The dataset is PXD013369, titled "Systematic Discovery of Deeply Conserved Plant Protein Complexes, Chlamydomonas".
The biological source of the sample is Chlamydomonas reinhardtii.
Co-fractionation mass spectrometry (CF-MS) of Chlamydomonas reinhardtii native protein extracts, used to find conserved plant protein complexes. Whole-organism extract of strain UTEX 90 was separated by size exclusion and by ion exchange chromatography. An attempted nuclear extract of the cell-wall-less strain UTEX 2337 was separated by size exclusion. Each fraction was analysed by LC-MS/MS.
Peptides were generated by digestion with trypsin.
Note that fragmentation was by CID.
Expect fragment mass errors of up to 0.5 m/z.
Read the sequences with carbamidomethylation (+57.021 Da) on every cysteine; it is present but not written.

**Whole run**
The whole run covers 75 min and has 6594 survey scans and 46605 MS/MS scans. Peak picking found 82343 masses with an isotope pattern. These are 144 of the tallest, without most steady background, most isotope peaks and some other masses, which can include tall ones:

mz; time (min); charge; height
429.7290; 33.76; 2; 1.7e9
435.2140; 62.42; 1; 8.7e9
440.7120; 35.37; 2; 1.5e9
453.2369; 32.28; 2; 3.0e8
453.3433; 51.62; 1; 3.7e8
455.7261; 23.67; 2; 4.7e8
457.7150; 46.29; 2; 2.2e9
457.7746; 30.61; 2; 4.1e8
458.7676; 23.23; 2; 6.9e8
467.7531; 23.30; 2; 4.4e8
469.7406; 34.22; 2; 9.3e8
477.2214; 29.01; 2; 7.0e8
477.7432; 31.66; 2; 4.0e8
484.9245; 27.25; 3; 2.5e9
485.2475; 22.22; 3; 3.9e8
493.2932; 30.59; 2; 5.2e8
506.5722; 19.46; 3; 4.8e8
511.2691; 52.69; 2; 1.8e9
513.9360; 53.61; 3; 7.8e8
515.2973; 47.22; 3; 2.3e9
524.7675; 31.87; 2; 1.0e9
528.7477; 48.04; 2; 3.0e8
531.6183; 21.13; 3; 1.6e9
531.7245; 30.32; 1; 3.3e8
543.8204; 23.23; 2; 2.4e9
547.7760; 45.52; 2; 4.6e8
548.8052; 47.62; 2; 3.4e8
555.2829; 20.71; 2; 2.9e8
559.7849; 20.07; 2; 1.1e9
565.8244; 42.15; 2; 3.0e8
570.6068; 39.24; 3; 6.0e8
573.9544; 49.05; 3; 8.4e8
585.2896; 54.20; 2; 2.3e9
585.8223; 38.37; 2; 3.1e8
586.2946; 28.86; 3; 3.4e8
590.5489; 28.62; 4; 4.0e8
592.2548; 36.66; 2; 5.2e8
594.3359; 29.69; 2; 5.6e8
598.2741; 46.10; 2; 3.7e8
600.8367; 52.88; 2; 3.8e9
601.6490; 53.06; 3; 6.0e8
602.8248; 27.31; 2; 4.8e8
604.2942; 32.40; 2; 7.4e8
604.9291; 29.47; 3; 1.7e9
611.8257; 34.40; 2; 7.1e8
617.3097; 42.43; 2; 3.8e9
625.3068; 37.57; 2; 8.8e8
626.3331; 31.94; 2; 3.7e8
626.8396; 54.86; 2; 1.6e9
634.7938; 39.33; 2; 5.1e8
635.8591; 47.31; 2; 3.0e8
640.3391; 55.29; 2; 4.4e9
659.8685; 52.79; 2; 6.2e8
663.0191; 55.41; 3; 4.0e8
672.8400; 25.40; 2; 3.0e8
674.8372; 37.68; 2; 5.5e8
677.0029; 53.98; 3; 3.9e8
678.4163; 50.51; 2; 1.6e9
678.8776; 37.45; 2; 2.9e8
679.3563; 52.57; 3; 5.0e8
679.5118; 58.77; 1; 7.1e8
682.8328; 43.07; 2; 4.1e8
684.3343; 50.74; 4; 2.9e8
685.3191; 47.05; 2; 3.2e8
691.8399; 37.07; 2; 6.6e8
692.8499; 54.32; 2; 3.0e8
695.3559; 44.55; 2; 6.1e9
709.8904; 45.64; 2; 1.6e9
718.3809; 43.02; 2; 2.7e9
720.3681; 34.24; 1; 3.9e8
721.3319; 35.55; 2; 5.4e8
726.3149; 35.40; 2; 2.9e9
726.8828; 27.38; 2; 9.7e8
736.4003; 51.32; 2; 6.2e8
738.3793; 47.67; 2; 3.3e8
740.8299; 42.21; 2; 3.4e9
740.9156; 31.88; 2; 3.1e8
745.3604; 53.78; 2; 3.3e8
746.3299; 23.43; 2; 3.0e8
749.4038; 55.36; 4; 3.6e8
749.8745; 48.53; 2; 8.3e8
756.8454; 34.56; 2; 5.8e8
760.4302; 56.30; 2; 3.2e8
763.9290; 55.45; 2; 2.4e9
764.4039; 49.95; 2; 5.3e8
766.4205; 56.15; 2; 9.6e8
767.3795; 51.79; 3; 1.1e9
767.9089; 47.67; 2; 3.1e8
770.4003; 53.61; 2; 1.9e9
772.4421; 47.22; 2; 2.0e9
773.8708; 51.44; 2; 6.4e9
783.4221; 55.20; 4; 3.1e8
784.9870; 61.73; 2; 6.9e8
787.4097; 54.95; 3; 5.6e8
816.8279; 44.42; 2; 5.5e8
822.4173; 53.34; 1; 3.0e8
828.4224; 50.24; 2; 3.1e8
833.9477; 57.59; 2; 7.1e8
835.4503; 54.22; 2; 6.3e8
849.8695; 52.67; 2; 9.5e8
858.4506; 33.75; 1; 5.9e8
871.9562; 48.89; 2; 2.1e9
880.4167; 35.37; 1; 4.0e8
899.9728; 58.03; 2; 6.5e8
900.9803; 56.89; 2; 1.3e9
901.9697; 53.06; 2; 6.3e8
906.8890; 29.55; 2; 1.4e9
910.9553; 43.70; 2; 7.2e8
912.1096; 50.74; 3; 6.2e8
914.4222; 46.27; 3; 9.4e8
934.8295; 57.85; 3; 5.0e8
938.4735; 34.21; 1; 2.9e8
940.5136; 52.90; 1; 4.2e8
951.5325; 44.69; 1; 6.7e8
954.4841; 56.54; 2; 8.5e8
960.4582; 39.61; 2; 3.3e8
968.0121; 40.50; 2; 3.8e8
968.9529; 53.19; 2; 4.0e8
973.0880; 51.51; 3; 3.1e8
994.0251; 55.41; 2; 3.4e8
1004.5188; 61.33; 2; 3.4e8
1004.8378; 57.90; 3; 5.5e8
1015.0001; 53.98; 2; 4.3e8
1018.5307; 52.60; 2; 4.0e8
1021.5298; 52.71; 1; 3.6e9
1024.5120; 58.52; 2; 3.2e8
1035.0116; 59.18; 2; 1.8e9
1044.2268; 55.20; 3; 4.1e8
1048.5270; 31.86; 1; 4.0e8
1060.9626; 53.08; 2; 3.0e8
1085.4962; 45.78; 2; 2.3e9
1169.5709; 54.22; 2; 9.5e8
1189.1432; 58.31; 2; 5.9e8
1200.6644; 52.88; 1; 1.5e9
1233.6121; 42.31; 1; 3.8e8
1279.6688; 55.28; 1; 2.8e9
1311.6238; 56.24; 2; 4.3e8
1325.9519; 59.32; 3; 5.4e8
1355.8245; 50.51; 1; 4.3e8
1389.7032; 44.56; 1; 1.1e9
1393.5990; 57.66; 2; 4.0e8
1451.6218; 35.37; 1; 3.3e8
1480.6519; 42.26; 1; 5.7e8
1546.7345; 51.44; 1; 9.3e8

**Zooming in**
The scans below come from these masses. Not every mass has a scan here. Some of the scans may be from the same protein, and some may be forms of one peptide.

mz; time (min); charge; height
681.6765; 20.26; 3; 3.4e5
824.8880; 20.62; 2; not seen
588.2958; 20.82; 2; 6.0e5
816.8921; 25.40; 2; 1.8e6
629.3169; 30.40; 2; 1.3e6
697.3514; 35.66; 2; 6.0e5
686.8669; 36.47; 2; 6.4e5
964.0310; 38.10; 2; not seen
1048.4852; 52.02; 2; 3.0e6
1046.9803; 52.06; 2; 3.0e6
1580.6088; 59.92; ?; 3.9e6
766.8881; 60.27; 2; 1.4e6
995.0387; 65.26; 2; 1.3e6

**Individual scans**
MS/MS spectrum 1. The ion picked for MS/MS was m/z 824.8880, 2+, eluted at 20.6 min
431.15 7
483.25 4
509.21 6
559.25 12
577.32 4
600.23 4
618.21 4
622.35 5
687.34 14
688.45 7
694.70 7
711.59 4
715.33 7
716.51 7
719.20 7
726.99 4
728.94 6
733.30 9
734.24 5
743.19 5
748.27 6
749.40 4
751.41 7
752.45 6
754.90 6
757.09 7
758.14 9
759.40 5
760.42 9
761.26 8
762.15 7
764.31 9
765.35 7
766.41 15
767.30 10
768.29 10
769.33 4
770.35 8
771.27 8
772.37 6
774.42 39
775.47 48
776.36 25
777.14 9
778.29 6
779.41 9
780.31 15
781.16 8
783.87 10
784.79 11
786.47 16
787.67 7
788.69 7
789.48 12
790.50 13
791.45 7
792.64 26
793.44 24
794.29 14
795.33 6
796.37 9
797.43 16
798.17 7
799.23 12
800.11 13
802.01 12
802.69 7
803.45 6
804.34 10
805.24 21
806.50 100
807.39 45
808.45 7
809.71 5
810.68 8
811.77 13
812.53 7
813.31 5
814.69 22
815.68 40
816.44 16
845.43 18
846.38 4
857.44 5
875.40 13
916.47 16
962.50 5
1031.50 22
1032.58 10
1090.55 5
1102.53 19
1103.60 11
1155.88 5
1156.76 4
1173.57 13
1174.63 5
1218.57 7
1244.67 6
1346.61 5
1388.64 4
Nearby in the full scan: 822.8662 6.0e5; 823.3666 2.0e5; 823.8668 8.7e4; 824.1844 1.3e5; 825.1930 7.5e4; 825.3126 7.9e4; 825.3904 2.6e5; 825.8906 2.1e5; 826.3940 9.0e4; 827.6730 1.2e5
Identified fragments: 431.15 is y3 +QQR, 559.25 is y4 +Q, 687.34 is y5 +Q, 774.42 is y6 +S, 845.43 is y7 +A, 916.47 is y8 +A, 1031.50 is y9 +D, 1102.53 is y10 +A, 1173.57 is y11 +A, 1244.67 is y12 +A, 1388.64 is y14 +GS, 751.41 is y15^2+ +L, 618.21 is b7, 733.30 is b8 +D, 804.34 is b9 +A, 875.40 is b10 +A, 962.50 is b11 +S, 1090.55 is b12 +Q, 1218.57 is b13 +Q, 1346.61 is b14 +Q, 600.23 is b7-18, 715.33 is b8-18, 857.44 is b10-18, 815.68 is precursor-18^2+, 688.45 is y5 isotope, 734.24 is b8 isotope, 846.38 is y7 isotope, 1032.58 is y9 isotope, 1103.60 is y10 isotope, 1174.63 is y11 isotope
Candidates:
#1 M(ox)LGSAAADAASQQQQR, 99%

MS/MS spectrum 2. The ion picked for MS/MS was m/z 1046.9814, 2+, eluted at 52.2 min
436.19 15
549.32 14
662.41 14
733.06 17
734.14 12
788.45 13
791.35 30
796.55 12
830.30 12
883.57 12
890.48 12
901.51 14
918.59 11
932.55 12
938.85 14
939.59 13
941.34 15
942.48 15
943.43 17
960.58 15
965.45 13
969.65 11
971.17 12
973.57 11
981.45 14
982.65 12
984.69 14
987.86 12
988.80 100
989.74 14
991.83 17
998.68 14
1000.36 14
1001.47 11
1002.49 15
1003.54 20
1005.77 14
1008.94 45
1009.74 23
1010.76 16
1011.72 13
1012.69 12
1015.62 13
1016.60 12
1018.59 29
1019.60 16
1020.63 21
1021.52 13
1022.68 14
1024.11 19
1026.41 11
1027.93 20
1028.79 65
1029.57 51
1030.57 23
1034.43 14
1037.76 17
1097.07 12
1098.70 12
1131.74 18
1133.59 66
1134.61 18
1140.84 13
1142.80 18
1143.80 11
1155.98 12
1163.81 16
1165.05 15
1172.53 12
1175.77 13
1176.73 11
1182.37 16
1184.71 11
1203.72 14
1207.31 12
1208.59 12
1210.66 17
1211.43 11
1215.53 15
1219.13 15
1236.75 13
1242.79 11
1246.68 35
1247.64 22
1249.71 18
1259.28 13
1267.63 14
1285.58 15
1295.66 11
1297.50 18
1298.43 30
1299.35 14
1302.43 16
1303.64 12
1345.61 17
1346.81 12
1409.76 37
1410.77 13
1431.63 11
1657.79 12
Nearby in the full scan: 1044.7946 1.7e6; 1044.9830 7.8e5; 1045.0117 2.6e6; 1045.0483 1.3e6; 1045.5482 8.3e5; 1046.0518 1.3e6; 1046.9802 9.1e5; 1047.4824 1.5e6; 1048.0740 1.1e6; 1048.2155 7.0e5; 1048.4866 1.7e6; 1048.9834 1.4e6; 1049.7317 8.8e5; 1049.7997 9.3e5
Identified fragments: 436.19 is y3 +CEK, 549.32 is y4 +L, 662.41 is y5 +L, 791.35 is y6 +E, 890.48 is y7 +V, 1018.59 is y8 +Q, 1133.59 is y9 +D, 1246.68 is y10 +I, 1409.76 is y11 +Y, 965.45 is y16^2+, 1431.63 is b12, 1657.79 is b14 +LL, 830.30 is b7-17, 942.48 is b8-18, 943.43 is b8-17, 1285.58 is b11-17, 1019.60 is y8 isotope, 1134.61 is y9 isotope, 1247.64 is y10 isotope, 1410.77 is y11 isotope
Candidates:
#1 YYGGNEYIDQVELLCEK, 99%

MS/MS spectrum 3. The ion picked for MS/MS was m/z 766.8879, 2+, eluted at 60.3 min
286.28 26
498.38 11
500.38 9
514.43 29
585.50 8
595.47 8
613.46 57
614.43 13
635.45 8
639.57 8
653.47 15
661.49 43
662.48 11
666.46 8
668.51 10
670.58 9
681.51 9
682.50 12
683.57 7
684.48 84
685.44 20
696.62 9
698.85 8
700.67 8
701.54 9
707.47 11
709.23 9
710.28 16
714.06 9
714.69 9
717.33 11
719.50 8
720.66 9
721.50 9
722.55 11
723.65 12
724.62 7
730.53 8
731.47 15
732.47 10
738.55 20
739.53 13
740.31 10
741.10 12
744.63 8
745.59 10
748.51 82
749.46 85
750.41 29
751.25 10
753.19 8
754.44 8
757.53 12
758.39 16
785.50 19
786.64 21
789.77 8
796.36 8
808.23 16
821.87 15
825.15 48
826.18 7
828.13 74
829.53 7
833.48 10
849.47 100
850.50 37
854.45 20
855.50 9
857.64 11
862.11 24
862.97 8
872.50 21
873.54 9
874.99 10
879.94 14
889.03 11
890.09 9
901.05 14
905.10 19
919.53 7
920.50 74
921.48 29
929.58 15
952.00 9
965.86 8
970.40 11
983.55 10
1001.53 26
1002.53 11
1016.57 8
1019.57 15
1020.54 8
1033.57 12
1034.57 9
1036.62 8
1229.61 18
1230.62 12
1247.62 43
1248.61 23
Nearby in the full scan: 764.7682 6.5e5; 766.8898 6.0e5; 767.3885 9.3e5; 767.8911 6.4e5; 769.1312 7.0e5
Identified fragments: 286.28 is y3 +PGL, 514.43 is y5 +PM, 661.49 is y6 +F, 748.51 is y7 +S, 849.47 is y8 +T, 920.50 is y9 +A, 1033.57 is y10 +L, 500.38 is b5, 613.46 is b6 +L, 684.48 is b7 +A, 785.50 is b8 +T, 872.50 is b9 +S, 1019.57 is b10 +F, 1247.62 is b12 +PM, 730.53 is y7-18, 595.47 is b6-18, 666.46 is b7-18, 585.50 is a6, 614.43 is b6 isotope, 662.48 is y6 isotope, 685.44 is b7 isotope, 850.50 is y8 isotope, 873.54 is b9 isotope, 921.48 is y9 isotope, 1020.54 is b10 isotope, 1034.57 is y10 isotope, 1248.61 is b12 isotope
Candidates:
#1 AEVEALATSFPMPGL, 99%

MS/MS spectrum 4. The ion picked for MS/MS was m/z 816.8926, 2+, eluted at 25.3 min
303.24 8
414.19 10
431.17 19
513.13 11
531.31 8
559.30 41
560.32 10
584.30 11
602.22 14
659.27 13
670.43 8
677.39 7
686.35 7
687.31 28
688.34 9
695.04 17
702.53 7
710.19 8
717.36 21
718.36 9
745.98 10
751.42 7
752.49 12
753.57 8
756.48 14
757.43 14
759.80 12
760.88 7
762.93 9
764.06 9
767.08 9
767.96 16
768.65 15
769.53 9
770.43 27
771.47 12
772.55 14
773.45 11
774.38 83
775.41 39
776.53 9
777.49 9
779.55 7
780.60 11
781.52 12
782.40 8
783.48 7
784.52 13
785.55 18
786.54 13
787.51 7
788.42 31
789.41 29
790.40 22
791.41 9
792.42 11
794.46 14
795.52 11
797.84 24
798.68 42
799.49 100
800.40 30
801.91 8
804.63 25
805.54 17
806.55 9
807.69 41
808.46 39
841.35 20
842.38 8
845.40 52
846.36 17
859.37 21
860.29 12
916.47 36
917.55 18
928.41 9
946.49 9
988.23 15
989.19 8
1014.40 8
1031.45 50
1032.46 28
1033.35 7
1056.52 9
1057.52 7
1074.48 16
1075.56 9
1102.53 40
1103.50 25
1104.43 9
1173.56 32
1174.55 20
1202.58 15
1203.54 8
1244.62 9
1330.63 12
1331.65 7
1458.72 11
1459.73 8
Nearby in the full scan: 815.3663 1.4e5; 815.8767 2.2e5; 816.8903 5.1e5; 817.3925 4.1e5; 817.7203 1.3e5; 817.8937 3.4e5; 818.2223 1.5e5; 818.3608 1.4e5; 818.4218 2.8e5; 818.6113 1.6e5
Relative to scan 1, this peptide measures about 15.99 Da lighter. Recurring here: scan 1's y6, y7, y8, y9, y10, y11, y12 and y15^2+. Moved by the same mass: scan 1's b7 to 602.22, b8 to 717.36, b9 to 788.42, b10 to 859.37, b11 to 946.49.
Identified fragments: 303.24 is y2 +QR, 431.17 is y3 +Q, 559.30 is y4 +Q, 687.31 is y5 +Q, 774.38 is y6 +S, 845.40 is y7 +A, 916.47 is y8 +A, 1031.45 is y9 +D, 1102.53 is y10 +A, 1173.56 is y11 +A, 1244.62 is y12 +A, 695.04 is y14^2+ +GS, 751.42 is y15^2+ +L, 531.31 is b6, 602.22 is b7 +A, 717.36 is b8 +D, 788.42 is b9 +A, 859.37 is b10 +A, 946.49 is b11 +S, 1074.48 is b12 +Q, 1202.58 is b13 +Q, 1330.63 is b14 +Q, 1458.72 is b15 +Q, 414.19 is y3-17, 1014.40 is y9-17, 584.30 is b7-18, 770.43 is b9-18, 841.35 is b10-18, 928.41 is b11-18, 1056.52 is b12-18, 807.69 is precursor-18^2+, 560.32 is y4 isotope, 688.34 is y5 isotope, 718.36 is b8 isotope, 771.47 is b9-18 isotope, 775.41 is y6 isotope, 842.38 is b10-18 isotope, 846.36 is y7 isotope, 860.29 is b10 isotope, 917.55 is y8 isotope, 1032.46 is y9 isotope, 1075.56 is b12 isotope, 1103.50 is y10 isotope, 1174.55 is y11 isotope, 1203.54 is b13 isotope, 1459.73 is b15 isotope
Candidates:
#1 MLGSAAADAASQQQQR, 99%

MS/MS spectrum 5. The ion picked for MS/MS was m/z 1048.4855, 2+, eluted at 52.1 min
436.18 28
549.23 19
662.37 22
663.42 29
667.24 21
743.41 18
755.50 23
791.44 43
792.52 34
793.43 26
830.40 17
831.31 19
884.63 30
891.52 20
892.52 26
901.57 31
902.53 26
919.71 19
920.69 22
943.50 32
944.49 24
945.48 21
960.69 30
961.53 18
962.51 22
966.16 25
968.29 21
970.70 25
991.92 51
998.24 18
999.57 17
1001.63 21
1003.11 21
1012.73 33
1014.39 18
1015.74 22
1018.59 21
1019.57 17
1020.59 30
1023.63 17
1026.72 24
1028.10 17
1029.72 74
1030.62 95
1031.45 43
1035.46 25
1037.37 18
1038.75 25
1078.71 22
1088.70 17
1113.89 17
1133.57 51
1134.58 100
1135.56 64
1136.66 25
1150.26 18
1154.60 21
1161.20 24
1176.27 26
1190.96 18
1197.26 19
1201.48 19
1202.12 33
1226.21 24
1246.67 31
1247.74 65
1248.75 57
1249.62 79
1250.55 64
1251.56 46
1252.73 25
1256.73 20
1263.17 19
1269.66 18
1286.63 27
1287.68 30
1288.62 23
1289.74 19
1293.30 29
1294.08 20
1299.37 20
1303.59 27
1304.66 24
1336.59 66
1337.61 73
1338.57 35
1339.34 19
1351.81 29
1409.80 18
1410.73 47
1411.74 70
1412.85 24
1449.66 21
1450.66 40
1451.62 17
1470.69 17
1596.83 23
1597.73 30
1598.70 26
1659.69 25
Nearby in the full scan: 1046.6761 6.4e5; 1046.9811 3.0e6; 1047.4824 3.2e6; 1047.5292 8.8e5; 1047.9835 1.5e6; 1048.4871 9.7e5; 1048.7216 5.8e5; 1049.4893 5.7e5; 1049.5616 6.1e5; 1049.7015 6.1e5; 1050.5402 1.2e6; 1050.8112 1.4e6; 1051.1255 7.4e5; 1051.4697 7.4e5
Identified fragments: 436.18 is y3 +CEK, 549.23 is y4 +L, 662.37 is y5 +L, 791.44 is y6 +E, 1018.59 is y8 +QV, 1133.57 is y9 +D, 1246.67 is y10 +I, 1409.80 is y11 +Y, 884.63 is y15^2+, 966.16 is y16^2+ +Y, 1303.59 is b11, 667.24 is b6-18, 830.40 is b7-18, 831.31 is b7-17, 943.50 is b8-18, 1286.63 is b11-17, 1038.75 is precursor-18^2+, 944.49 is b8-18 isotope, 1019.57 is y8 isotope, 1304.66 is b11 isotope
Candidates:
#1 YYGGN(deam)EYIDQVELLCEK picked at isotope +2, 80%
#2 YYGGNEYIDQVELLCEK picked at isotope +3, 5%
#3 none of these, 15%

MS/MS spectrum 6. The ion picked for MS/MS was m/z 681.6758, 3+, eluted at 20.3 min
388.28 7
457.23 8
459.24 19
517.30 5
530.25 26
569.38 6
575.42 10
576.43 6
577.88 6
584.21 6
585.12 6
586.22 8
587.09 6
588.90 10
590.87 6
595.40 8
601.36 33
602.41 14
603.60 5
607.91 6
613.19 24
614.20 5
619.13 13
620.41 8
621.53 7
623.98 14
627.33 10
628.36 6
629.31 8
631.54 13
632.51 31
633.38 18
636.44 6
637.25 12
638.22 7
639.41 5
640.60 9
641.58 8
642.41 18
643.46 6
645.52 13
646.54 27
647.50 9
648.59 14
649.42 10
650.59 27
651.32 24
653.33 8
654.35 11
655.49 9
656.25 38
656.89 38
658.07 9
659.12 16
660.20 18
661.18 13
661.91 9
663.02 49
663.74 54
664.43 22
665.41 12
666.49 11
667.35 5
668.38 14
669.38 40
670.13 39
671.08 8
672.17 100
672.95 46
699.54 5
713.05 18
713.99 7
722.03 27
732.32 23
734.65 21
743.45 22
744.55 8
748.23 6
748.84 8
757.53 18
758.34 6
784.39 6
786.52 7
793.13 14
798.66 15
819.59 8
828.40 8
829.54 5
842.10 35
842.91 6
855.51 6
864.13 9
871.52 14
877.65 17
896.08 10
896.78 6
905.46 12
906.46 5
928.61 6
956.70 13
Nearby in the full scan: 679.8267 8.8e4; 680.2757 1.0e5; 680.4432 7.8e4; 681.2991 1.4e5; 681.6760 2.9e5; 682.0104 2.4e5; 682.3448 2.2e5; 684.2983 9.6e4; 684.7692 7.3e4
Identified fragments: 388.28 is y4, 459.24 is y5 +A, 530.25 is y6 +A, 601.36 is y7 +A, 672.17 is y8 +A, 743.45 is y9 +A, 871.52 is y10 +Q, 607.91 is y14^2+, 656.25 is y15^2+ +P, 734.65 is y16^2+ +R, 798.66 is y17^2+ +Q, 842.10 is y18^2+ +S, 877.65 is y19^2+ +A, 956.70 is y21^2+ +GT, 732.32 is b7, 722.03 is b15^2+, 757.53 is b16^2+ +A, 793.13 is b17^2+ +A, 828.40 is b18^2+ +A, 864.13 is b19^2+ +A, 654.35 is y8-18, 602.41 is y7 isotope, 744.55 is y9 isotope
Candidates:
#1 MGTASQRPGTGQQAAAAAAAAR, 99%

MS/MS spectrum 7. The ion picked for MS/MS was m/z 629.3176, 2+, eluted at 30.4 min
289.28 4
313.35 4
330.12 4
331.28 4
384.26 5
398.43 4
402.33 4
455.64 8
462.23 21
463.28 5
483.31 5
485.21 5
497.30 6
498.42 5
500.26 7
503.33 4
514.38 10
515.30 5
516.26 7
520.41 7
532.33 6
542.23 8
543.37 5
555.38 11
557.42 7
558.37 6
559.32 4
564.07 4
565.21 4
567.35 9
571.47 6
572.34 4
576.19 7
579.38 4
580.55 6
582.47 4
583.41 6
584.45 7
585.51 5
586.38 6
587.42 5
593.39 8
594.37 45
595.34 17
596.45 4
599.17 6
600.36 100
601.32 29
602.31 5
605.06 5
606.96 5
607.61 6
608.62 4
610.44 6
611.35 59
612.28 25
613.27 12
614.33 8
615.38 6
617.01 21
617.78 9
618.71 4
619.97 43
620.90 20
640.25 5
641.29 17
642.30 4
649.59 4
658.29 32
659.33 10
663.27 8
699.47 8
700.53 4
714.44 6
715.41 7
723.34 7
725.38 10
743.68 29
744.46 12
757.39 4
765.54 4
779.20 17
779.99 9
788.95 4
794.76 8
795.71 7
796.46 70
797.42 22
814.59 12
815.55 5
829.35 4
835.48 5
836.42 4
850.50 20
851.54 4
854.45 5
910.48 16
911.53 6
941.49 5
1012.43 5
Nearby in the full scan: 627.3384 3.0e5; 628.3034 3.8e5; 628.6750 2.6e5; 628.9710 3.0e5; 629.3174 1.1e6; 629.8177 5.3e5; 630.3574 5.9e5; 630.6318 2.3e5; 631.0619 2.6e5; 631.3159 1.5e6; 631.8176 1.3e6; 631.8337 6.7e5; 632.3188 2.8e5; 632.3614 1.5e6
Identified fragments: 402.33 is y3 +INR, 503.33 is y4 +T, 600.36 is y5 +P, 699.47 is y6 +V, 796.46 is y7 +P, 910.48 is y8 +N, 462.23 is b4, 658.29 is b6 +PV, 384.26 is y3-18, 330.12 is b3-18, 542.23 is b5-17, 640.25 is b6-18, 641.29 is b6-17, 619.97 is precursor-18^2+, 463.28 is b4 isotope, 601.32 is y5 isotope, 642.30 is b6-17 isotope, 659.33 is b6 isotope, 700.53 is y6 isotope, 797.42 is y7 isotope, 911.53 is y8 isotope
Candidates:
#1 MSENPVPTINR, 99%

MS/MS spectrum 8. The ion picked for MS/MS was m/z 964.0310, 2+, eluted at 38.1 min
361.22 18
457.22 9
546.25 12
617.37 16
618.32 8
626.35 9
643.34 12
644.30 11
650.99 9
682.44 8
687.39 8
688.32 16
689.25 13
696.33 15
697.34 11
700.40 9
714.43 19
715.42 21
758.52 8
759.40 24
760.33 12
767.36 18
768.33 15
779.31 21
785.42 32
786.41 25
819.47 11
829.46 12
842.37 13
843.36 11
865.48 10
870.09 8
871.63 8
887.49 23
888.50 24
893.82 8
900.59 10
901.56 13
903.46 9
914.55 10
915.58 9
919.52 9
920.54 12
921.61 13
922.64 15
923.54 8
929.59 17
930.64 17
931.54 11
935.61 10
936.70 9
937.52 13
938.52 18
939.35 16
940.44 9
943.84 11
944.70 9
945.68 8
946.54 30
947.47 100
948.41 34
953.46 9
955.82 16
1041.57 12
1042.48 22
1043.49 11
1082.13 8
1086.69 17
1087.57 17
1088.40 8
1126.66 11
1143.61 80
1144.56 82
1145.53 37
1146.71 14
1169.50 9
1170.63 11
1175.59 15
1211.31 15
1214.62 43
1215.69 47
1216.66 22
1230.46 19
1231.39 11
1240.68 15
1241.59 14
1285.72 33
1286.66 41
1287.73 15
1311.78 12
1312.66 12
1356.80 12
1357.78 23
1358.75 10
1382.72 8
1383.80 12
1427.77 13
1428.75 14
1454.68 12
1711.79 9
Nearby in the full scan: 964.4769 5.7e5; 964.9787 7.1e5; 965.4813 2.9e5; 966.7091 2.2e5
Identified fragments: 715.42 is y7, 901.56 is y9 +VS, 1312.66 is y14, 700.40 is y15^2+ +S, 920.54 is y18^2+ +RRQ, 714.43 is b6, 785.42 is b7 +A, 1382.72 is y15-17, 696.33 is b6-18, 767.36 is b7-18, 937.52 is b9-18, 938.52 is b9-17
Candidates:
#1 SRRQSVAVAAVSPATSPSR, 85%
#2 none of these, 15%

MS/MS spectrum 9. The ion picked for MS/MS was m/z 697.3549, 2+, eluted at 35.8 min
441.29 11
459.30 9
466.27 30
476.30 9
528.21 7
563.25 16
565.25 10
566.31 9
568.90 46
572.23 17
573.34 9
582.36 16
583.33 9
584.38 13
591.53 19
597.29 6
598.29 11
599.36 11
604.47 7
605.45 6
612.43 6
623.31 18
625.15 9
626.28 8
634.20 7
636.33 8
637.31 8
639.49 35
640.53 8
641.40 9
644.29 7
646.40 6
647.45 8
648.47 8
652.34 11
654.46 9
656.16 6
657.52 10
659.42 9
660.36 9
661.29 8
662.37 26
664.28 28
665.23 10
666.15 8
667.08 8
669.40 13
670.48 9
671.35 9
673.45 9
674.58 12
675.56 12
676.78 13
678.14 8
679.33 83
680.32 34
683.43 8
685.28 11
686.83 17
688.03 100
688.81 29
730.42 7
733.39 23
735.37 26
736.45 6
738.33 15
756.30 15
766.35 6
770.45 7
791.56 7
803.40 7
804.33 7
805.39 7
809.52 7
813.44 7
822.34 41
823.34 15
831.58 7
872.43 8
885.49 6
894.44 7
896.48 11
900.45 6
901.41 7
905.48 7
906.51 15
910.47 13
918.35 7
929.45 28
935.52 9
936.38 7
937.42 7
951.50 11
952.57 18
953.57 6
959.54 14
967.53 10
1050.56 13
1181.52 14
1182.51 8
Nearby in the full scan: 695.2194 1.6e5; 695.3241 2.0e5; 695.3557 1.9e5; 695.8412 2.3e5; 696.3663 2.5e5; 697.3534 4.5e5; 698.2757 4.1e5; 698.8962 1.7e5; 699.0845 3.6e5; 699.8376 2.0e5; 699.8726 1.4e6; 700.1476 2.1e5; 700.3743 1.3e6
Identified fragments: 476.30 is y5, 563.25 is y6 +S, 664.28 is y7 +T, 735.37 is y8 +A, 822.34 is y9 +S, 935.52 is y10 +L, 1050.56 is y11 +D, 1181.52 is y12 +M, 572.23 is b5, 659.42 is b6 +S, 730.42 is b7 +A, 805.39 is y9-17, 641.40 is b6-18, 813.44 is b8-18, 900.45 is b9-18, 803.40 is a8, 688.03 is precursor-18^2+, 665.23 is y7 isotope, 736.45 is y8 isotope, 823.34 is y9 isotope, 1182.51 is y12 isotope
Candidates:
#1 VLMDLSATSNTGGK, 99%

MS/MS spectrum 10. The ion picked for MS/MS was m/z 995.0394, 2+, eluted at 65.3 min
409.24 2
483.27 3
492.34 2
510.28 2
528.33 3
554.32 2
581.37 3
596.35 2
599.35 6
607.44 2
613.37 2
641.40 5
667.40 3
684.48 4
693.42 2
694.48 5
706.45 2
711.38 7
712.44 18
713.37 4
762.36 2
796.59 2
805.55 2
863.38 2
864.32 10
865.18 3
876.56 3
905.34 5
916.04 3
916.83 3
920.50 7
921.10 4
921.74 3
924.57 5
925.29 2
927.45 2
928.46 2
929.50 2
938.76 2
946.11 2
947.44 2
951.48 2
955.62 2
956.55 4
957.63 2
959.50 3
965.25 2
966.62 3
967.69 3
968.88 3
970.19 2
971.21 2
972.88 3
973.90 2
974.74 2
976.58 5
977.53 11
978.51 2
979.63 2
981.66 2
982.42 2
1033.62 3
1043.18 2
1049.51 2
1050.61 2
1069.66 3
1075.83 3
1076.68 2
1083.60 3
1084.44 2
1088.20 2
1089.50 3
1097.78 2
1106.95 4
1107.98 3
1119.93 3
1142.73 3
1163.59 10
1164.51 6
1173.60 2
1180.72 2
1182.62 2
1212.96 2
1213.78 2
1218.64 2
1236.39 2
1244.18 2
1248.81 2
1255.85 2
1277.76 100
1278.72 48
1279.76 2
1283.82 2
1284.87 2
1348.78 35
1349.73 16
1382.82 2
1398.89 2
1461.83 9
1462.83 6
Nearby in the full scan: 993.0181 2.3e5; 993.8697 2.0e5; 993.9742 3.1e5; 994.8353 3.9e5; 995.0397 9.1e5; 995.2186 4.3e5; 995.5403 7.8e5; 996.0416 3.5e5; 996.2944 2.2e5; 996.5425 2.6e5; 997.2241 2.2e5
Identified fragments: 492.34 is y4, 607.44 is y5 +D, 706.45 is y6 +V, 920.50 is y8 +DV, 1033.62 is y9 +L, 1277.76 is y11 +PF, 1348.78 is y12 +A, 1461.83 is y13 +L, 528.33 is b5, 641.40 is b6 +L, 712.44 is b7 +A, 956.55 is b9 +PF, 1069.66 is b10 +L, 1283.82 is b12 +DV, 1163.59 is y10-17, 694.48 is b7-18, 684.48 is a7, 713.37 is b7 isotope, 957.63 is b9 isotope, 1164.51 is y10-17 isotope, 1278.72 is y11 isotope, 1284.87 is b12 isotope, 1349.73 is y12 isotope, 1462.83 is y13 isotope
Candidates:
#1 LGDELLAPFLDVVDFLGR, 99%

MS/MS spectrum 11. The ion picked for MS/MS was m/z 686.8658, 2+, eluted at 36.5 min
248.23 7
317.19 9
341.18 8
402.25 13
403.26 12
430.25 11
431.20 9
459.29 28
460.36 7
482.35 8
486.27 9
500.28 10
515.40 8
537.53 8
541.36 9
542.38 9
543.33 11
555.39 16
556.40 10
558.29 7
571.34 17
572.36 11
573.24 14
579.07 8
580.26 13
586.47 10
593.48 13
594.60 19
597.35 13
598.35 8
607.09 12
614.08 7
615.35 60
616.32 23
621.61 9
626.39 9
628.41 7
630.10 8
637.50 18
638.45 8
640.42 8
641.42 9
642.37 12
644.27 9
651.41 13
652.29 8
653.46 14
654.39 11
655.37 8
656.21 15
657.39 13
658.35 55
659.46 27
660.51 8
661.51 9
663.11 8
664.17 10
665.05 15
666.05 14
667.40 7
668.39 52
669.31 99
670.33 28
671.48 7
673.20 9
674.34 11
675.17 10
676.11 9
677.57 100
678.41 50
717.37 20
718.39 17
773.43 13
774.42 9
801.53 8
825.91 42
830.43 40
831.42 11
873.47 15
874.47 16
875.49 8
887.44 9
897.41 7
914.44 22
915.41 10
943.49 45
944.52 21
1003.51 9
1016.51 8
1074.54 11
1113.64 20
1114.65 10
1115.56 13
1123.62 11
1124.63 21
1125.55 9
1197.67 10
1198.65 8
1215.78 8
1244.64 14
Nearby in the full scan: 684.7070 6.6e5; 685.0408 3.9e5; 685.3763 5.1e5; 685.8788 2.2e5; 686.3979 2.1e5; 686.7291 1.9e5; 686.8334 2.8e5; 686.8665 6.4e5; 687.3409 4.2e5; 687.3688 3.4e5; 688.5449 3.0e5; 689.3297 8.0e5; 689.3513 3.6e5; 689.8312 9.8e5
Identified fragments: 459.29 is y4, 572.36 is y5 +L, 773.43 is y7 +SN, 830.43 is y8 +G, 943.49 is y9 +I, 1113.64 is y11 +GI, 317.19 is b3 +MQG, 430.25 is b4 +I, 543.33 is b5 +I, 801.53 is b8 +GSN, 914.44 is b9 +L, 897.41 is b9-17, 402.25 is a4, 515.40 is a5, 669.31 is b7-18 or y6-17, 677.57 is precursor-18^2+, 460.36 is y4 isotope, 831.42 is y8 isotope, 915.41 is b9 isotope, 944.52 is y9 isotope, 1114.65 is y11 isotope
Candidates:
#1 MQGIIGSNLPSQK, 99%

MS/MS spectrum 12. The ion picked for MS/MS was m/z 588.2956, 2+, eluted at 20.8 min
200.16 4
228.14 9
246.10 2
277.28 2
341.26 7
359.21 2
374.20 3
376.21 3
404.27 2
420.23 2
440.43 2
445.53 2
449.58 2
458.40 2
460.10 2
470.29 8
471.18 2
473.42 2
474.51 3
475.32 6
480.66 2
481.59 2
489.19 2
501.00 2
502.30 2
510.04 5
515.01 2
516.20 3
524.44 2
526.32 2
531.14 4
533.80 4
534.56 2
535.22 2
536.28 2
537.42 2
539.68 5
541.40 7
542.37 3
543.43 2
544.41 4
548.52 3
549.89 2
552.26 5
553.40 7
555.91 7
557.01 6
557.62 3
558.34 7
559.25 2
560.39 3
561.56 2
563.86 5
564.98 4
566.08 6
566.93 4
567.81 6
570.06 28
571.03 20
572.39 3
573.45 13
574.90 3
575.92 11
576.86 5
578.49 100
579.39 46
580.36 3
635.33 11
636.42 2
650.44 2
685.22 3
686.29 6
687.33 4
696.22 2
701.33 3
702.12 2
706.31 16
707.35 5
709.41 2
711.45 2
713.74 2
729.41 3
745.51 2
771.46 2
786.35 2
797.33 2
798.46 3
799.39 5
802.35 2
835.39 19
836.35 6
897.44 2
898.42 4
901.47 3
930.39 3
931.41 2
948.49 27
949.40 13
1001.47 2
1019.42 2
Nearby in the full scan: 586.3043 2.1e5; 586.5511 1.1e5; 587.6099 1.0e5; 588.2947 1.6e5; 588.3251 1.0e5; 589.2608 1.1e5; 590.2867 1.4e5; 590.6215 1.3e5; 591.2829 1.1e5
Identified fragments: 246.10 is y2 +AR, 516.20 is y5 +QAA, 573.45 is y6 +G, 376.21 is b3 +M(ox)EV, 930.39 is b10, 228.14 is y2-18, 931.41 is b10 isotope
Candidates:
#1 M(ox)EVLGGGQAAAR, 60%
#2 none of these, 40%

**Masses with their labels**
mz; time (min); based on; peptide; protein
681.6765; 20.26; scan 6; MGTASQRPGTGQQAAAAAAAAR; IFT74
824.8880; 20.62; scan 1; M(ox)LGSAAADAASQQQQR; Uncharacterized protein (A0A2K3DP46)
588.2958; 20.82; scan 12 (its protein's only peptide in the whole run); M(ox)EVLGGGQAAAR (uncertain); RING-type domain-containing protein (A0A2K3DEN0), if the peptide is right (rests on one peptide)
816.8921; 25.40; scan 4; MLGSAAADAASQQQQR; Uncharacterized protein (A0A2K3DP46)
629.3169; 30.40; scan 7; MSENPVPTINR; Uncharacterized protein (A8I7C5)
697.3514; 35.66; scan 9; VLMDLSATSNTGGK; Uncharacterized protein (A0A2K3DP46)
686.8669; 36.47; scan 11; MQGIIGSNLPSQK; IFT74
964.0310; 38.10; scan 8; SRRQSVAVAAVSPATSPSR; -
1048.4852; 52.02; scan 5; YYGGN(deam)EYIDQVELLCEK picked at isotope +2 (uncertain); Serine hydroxymethyltransferase (A8J4R9)
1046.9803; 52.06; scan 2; YYGGNEYIDQVELLCEK; Serine hydroxymethyltransferase (A8J4R9)
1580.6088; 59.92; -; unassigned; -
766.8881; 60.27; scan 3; AEVEALATSFPMPGL; Serine hydroxymethyltransferase (A8J4R9)
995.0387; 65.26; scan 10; LGDELLAPFLDVVDFLGR; Uncharacterized protein (A8I7C5)

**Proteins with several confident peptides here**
- Scans 1, 4 and 9: 2 peptides of Uncharacterized protein (CHLRE_06g278203v5, A0A2K3DP46). These scans cover residues 224-239 and 657-670 of its 1173 residues.
- Scans 2, 3 and 5: 2 peptides of Serine hydroxymethyltransferase (CHLRE_09g411900v5, A8J4R9). These scans cover residues 103-119 and 473-487 of its 487 residues.
- Scans 6 and 11: 2 peptides of Intraflagellar transport protein 74 (IFT74, Q6RCE1). These scans cover residues 81-102 and 450-462 of its 641 residues.
- Scans 7 and 10: 2 peptides of Uncharacterized protein (CHLRE_07g322950v5, A8I7C5). These scans cover residues 122-139 and 407-417 of its 486 residues.